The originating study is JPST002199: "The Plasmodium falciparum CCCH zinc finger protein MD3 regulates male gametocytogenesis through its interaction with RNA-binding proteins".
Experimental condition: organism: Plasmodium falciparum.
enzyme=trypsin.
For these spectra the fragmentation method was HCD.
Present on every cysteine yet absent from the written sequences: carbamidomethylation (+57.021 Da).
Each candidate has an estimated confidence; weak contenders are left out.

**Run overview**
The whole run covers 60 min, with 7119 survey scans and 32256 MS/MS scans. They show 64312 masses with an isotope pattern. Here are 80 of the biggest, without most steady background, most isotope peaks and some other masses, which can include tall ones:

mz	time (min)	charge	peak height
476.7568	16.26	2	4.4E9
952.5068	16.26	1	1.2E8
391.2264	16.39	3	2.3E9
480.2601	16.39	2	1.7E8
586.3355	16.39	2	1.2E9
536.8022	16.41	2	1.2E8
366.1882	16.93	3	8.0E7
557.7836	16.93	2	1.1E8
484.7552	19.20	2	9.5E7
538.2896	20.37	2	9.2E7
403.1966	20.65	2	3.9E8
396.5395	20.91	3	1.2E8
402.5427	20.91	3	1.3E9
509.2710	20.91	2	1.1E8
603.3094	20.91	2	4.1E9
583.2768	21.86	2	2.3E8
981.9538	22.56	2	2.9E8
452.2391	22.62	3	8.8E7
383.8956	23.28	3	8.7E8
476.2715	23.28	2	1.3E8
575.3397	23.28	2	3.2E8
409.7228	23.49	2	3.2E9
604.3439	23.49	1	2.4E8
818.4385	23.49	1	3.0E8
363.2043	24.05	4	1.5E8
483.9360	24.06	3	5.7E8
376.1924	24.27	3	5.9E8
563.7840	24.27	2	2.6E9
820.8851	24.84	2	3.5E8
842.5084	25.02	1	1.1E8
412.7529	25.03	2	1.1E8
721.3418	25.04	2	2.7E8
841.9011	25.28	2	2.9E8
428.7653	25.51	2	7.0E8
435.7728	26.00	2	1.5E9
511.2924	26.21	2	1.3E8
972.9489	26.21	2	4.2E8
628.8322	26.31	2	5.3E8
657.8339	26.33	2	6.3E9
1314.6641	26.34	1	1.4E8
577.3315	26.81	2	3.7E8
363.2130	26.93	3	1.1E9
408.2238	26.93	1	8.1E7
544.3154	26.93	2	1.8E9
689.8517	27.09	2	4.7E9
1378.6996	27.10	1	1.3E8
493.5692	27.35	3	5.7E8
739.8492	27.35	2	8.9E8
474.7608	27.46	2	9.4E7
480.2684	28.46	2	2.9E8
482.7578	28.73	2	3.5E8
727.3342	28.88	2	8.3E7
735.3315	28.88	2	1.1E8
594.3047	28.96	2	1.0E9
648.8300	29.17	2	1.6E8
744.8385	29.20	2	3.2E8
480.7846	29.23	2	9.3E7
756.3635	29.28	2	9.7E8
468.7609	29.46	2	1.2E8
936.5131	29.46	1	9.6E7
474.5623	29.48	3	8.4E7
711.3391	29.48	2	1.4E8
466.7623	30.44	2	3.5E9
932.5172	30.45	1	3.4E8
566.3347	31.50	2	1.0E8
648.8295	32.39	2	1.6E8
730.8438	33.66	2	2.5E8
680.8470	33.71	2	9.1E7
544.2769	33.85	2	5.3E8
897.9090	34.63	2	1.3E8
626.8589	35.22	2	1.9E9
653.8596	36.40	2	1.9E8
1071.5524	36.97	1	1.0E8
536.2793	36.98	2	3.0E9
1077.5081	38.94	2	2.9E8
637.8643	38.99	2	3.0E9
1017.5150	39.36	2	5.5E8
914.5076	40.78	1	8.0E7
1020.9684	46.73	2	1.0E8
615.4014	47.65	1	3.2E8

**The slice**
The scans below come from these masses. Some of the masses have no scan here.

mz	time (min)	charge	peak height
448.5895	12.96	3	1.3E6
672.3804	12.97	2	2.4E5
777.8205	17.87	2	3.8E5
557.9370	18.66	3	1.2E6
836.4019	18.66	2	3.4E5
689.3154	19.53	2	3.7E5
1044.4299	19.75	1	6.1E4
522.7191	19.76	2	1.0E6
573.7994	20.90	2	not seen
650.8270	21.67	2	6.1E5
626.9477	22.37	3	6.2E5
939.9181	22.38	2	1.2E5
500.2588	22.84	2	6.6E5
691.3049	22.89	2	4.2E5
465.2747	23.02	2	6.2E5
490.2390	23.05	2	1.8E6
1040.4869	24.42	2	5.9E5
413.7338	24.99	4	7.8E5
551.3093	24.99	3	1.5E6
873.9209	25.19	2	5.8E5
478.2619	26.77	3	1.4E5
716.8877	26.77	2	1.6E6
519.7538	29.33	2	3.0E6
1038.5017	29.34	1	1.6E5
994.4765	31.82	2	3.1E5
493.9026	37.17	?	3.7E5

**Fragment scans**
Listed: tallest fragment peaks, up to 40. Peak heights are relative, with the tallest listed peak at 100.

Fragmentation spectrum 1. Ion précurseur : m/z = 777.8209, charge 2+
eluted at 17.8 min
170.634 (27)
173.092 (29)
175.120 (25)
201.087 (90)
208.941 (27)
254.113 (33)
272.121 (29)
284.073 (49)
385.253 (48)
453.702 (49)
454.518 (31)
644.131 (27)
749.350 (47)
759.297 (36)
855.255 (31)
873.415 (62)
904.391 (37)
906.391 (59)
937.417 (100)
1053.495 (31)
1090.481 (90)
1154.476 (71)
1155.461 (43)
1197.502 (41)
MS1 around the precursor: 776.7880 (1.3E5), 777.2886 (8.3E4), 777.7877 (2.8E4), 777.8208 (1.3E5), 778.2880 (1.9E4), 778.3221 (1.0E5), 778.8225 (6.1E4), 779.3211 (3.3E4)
Possible peptides: {"EAAEGCSTGM[Oxidation]CPLR": "near certain, 99%"}
Assignments:
y8 937.417
b2 201.087
y10-64 1090.481
y10 1154.476
y3 385.253
y6 749.350
b3-18 254.113
a2 173.092
b3 272.121
y1 175.120

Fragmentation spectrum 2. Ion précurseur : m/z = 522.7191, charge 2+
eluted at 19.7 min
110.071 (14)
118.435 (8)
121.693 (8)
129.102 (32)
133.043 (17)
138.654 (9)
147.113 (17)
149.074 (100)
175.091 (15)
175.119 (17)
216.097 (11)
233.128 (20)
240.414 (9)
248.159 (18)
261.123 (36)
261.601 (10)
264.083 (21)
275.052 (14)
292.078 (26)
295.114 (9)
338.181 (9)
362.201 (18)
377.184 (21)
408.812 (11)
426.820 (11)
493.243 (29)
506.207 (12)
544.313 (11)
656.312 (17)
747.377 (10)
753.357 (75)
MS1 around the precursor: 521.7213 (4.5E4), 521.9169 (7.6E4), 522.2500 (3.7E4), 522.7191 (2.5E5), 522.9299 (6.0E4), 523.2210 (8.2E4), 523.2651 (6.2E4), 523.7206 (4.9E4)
Possible peptides: {"MCPYMNTK": "near certain, 99%"}
Assignments:
y6 753.357
y1-18 129.102
y4 493.243
b2 292.078
a2 264.083
y6^2+ 377.184
y2 248.159
y3 362.201
y1 147.113
C(cam) immonium 133.043
y5 656.312
PYMN internal 506.207

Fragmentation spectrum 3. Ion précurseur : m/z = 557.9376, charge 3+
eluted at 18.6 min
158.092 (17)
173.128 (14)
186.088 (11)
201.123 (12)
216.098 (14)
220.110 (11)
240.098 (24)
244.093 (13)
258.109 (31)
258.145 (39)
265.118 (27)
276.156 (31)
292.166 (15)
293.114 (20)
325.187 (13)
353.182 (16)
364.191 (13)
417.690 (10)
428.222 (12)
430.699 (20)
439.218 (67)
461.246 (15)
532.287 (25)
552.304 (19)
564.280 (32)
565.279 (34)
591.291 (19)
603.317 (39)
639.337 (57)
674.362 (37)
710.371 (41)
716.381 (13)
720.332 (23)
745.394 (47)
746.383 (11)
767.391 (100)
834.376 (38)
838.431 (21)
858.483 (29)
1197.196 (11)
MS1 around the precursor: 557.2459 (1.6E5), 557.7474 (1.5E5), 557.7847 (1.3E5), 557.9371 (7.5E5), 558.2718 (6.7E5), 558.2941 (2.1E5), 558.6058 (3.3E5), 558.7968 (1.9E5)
Possible peptides: {"YKGGAGGENAGASLYEK": "near certain, 99%"}
Assignments:
y7 767.391
y3 439.218
y5 639.337
y6 710.371
y2-18 258.145
b9 834.376
y2 276.156
YE-28 internal 265.118
b8 720.332
y8 838.431
YE internal 293.114
b7 591.291
y4 552.304
NA-28 internal 158.092
b2 292.166
SL-28 internal 173.128
GAS internal 216.098
EN internal 244.093
SL internal 201.123
y3^2+ 220.110
NA internal 186.088
b9^2+ 417.690

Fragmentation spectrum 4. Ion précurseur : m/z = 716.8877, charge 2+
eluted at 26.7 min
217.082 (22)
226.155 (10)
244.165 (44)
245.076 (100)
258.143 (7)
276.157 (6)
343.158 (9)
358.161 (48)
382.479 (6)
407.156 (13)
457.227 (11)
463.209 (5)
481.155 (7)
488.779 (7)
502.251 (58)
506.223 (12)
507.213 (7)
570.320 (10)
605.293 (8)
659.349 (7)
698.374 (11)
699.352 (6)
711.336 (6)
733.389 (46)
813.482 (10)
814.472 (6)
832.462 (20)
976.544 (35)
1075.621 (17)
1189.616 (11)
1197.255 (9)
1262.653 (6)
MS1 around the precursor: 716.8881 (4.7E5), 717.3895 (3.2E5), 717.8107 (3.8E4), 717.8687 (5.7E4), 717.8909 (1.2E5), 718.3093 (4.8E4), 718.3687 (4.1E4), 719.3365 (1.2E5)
Possible peptides: {"DEIVYNEVKVPK": "very likely, 90%"}
Assignments:
b2 245.076
b3 358.161
y2 244.165
y8 976.544
a2 217.082
y9 1075.621
YNE internal 407.156
VYNE internal 506.223
b4 457.227
b10 1189.616
y7 813.482
y2-18 226.155
NEV internal 343.158
y8^2+ 488.779

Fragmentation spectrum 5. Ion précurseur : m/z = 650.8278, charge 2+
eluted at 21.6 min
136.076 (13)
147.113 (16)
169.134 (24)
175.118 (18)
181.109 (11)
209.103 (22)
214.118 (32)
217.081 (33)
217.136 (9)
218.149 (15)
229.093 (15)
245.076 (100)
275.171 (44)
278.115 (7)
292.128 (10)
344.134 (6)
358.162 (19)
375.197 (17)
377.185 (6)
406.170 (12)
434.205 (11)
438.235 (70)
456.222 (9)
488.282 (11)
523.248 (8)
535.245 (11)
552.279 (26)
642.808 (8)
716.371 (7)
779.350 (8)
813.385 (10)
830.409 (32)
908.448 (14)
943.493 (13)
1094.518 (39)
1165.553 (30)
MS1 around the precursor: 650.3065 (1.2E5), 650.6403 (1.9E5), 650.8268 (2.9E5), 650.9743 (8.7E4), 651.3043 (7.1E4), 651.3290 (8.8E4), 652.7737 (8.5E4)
Possible peptides: {"DEIINNNLNNK": "near certain, 99%"}
Assignments:
b2 245.076
a2 217.081
y7 830.409
b3 358.162
y3 375.197
y1 147.113
b8-18 908.448
y8 943.493
y4 488.282
b7 813.385
INNN internal 456.222
y6 716.371

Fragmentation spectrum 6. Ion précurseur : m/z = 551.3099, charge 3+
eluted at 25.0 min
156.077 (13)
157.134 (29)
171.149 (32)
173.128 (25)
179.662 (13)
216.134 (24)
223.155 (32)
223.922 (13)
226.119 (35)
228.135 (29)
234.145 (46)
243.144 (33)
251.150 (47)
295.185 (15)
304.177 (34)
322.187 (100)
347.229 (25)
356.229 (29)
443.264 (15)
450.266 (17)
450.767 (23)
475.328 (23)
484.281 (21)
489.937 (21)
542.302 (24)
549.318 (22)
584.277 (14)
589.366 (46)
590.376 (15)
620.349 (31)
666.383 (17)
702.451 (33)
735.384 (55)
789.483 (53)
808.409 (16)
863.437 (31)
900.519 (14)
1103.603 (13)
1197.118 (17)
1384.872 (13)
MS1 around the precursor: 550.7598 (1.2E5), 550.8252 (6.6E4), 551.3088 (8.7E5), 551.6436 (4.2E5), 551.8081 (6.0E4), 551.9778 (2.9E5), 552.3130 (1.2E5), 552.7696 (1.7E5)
Possible peptides: {"ALHLNADQSINKLSK": "near certain, 99%"}
Assignments:
b3 322.187
b7 735.384
y7 789.483
LH internal 251.150
y5 589.366
y2 234.145
b3-18 304.177
NK internal 243.144
y6 702.451
LH-28 internal 223.155
b6 620.349
b8 863.437
LN internal 228.135
INK internal 356.229
a2 157.134
y3 347.229
y2-18 216.134
y8-17^2+ 450.767
y4 475.328
b5 549.318
y13^3+ 489.937
y8-18^2+ 450.266
SINK internal 443.264
y5^2+ 295.185
y8-17 900.519
y10 1103.603

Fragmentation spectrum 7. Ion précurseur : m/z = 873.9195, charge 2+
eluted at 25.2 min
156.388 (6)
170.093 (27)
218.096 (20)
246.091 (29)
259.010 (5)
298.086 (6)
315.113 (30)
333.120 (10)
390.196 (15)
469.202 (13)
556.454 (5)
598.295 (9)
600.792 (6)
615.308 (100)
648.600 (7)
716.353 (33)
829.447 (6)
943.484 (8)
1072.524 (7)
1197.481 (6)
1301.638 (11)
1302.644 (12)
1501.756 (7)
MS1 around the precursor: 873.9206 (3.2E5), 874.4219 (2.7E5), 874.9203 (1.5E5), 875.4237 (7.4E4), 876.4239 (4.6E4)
Possible peptides: {"NMSLTQENITPQNEK": "near certain, 99%"}
Assignments:
y5 615.308
y6 716.353
b3-18 315.113
b2 246.091
a2 218.096
y3 390.196
PQNE internal 469.202
y11 isotope 1302.644
y11 1301.638
b3 333.120
y5-17 598.295
y8 943.484
y13 1501.756
y9 1072.524
y7 829.447
y10^2+ 600.792

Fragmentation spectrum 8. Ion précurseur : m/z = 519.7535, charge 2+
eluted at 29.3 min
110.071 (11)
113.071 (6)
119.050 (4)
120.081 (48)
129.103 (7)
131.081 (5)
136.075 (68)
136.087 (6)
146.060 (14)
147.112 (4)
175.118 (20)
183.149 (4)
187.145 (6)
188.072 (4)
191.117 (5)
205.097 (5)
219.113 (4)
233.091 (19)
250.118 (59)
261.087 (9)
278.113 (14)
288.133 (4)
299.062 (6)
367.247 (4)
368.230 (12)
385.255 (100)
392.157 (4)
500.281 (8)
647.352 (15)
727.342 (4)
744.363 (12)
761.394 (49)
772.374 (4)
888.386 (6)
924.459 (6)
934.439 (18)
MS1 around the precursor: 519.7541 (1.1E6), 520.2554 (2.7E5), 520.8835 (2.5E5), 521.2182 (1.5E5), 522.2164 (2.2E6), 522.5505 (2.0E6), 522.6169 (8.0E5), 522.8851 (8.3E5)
Possible peptides: {"NYNFDPIR": "near certain, 99%"}
Assignments:
y3 385.255
Y immonium 136.075
a2 250.118
y6 761.394
F immonium 120.081
y1 175.118
y5 647.352
b2 278.113
y6-17 744.363
y3-17 368.230
b2-17 261.087
y4 500.281
y7 924.459
b3 392.157
y3-18 367.247

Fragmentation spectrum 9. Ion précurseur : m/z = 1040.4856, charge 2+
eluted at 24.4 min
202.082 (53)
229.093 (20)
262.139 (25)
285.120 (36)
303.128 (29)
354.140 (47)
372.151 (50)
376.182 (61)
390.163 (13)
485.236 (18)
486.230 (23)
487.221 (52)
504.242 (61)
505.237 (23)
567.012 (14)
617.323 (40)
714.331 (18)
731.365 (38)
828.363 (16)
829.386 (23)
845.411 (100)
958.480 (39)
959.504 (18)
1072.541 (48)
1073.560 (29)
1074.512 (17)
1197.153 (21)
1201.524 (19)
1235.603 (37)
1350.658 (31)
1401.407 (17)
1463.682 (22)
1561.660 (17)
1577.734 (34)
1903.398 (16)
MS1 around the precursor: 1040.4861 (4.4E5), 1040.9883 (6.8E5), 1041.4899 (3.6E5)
Possible peptides: {"SNTSINNNYNINNIQNDK": "near certain, 99%"}
Assignments:
y7 845.411
y4 504.242
y3 376.182
b2 202.082
y4-17 487.221
b4-18 372.151
y9 1072.541
y5 617.323
y8 958.480
y6 731.365
y10 1235.603
b3-18 285.120
y13 1577.734
b3 303.128
y2 262.139
y4-18 486.230
NYNI internal 505.237
y12 1463.682
NN internal 229.093
b5-18 485.236
y6-17 714.331
b4 390.163

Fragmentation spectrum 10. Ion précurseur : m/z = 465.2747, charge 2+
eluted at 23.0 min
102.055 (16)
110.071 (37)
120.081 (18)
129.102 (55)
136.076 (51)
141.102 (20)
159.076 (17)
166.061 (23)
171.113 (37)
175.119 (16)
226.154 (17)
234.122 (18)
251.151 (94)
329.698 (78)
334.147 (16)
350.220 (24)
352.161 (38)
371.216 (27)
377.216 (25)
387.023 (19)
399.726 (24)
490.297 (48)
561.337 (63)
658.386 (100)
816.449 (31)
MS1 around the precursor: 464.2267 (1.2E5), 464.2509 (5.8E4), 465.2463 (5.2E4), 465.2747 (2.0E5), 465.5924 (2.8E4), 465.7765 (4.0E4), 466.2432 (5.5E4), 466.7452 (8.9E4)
Possible peptides: {"IGTPALTTR": "near certain, 99%"}
Assignments:
y6 658.386
y6^2+ 329.698
y5 561.337
y4 490.297
b2 171.113
y8 816.449
y7-18^2+ 371.216
y3 377.216
y8-18^2+ 399.726
GT internal 159.076
y1 175.119

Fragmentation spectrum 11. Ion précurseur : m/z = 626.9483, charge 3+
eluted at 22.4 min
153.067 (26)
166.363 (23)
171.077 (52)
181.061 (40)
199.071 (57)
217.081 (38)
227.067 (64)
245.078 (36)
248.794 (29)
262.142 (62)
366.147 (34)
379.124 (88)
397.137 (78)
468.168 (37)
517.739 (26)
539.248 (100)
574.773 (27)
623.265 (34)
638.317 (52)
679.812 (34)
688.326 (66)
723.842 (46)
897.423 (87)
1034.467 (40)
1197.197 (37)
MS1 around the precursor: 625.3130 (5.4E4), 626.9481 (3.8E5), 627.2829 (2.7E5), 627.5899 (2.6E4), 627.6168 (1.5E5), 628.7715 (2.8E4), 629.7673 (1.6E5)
Possible peptides: {"EDSTALNNHMQVGGYDK": "near certain, 99%"}
Assignments:
y5 539.248
y8 897.423
y12^2+ 688.326
b2-18 227.067
y2 262.142
y6 638.317
y13^2+ 723.842
y9 1034.467
a2 217.081
b2 245.078
y12-17^2+ 679.812
y11-17^2+ 623.265
y9^2+ 517.739

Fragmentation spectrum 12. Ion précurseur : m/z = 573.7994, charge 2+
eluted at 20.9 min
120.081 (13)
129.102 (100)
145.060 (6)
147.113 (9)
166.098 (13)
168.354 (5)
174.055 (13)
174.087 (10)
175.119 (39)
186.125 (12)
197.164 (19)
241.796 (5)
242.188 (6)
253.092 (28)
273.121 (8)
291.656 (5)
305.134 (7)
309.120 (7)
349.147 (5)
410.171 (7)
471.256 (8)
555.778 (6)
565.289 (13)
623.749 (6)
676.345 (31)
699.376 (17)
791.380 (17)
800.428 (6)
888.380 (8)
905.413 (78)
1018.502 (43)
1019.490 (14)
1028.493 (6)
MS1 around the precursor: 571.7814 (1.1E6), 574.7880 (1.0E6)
Possible peptides: {"KINDCIIDR": "near certain, 99%"}
Assignments:
y7 905.413
y8 1018.502
y1 175.119
y5 676.345
y6 791.380
prec-17^2+ 565.289
b4 471.256
y7-17 888.380
y2-17 273.121
b2 242.188

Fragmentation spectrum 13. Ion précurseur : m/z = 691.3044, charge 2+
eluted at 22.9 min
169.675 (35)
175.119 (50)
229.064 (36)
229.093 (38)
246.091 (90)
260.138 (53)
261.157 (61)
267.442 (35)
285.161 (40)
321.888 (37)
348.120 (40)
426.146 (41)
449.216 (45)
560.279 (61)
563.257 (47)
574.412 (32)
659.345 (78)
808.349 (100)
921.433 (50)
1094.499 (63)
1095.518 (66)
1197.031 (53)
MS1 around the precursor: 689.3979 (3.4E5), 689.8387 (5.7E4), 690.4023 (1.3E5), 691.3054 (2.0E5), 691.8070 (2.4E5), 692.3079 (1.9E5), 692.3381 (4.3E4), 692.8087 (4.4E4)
Possible peptides: {"MNNTINMNGMNK": "near certain, 99%"}
Assignments:
y7 808.349
b2 246.091
y2 261.157
y8 921.433
y5 563.257
y4 449.216
b2-17 229.064

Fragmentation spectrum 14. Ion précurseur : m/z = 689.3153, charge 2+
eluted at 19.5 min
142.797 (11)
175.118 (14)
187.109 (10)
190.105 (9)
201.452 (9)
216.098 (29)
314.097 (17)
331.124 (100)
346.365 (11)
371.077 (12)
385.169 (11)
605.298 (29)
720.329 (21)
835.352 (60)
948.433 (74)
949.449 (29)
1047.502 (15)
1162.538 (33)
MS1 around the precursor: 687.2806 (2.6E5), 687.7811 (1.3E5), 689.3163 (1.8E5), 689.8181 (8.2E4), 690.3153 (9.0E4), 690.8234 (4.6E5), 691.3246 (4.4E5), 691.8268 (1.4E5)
Possible peptides: {"TNDVLDDTNTNR": "near certain, 99%"}
Assignments:
b3 331.124
y8 948.433
y7 835.352
y10 1162.538
b2 216.098
y5 605.298
y6 720.329
b3-17 314.097
y9 1047.502
y1 175.118

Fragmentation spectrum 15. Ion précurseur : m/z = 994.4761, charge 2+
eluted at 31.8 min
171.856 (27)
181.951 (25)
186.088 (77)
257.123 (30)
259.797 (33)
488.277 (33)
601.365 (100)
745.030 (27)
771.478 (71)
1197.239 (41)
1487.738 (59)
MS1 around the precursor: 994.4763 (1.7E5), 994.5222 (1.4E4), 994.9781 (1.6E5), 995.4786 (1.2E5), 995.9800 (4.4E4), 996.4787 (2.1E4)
Possible peptides: {"ANANMGNNNMNAGILNNIK": "very likely, 90%"}
Assignments:
y5 601.365
b2 186.088
y7 771.478
y4 488.277
b3 257.123

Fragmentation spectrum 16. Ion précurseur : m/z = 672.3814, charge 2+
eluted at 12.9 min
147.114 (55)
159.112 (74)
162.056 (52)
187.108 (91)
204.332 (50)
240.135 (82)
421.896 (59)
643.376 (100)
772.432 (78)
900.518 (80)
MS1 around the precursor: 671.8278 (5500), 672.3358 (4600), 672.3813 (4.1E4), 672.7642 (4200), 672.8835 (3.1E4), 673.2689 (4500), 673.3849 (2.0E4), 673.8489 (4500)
Possible peptides: {"SVEKKEPGAVTAK": "very likely, 90%"}
Assignments:
y7 643.376
b2 187.108
y9 900.518
y8 772.432
a2 159.112
y1 147.114

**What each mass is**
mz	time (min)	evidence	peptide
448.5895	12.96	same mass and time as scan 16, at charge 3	SVEKKEPGAVTAK
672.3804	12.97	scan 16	SVEKKEPGAVTAK
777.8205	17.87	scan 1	EAAEGCSTGM[Oxidation]CPLR
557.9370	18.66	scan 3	YKGGAGGENAGASLYEK
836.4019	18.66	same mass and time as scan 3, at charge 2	YKGGAGGENAGASLYEK
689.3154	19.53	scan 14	TNDVLDDTNTNR
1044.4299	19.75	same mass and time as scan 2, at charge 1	MCPYMNTK
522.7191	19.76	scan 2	MCPYMNTK
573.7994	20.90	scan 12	KINDCIIDR
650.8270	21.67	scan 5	DEIINNNLNNK
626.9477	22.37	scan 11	EDSTALNNHMQVGGYDK
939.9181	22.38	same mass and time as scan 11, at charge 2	EDSTALNNHMQVGGYDK
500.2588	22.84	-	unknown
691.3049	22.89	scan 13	MNNTINMNGMNK
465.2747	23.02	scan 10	IGTPALTTR
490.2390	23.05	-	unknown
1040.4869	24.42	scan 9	SNTSINNNYNINNIQNDK
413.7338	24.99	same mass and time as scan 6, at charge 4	ALHLNADQSINKLSK
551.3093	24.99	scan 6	ALHLNADQSINKLSK
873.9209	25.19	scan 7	NMSLTQENITPQNEK
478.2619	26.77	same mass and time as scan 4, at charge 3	DEIVYNEVKVPK
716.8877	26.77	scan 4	DEIVYNEVKVPK
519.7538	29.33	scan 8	NYNFDPIR
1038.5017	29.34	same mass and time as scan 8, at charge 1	NYNFDPIR
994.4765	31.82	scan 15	ANANMGNNNMNAGILNNIK
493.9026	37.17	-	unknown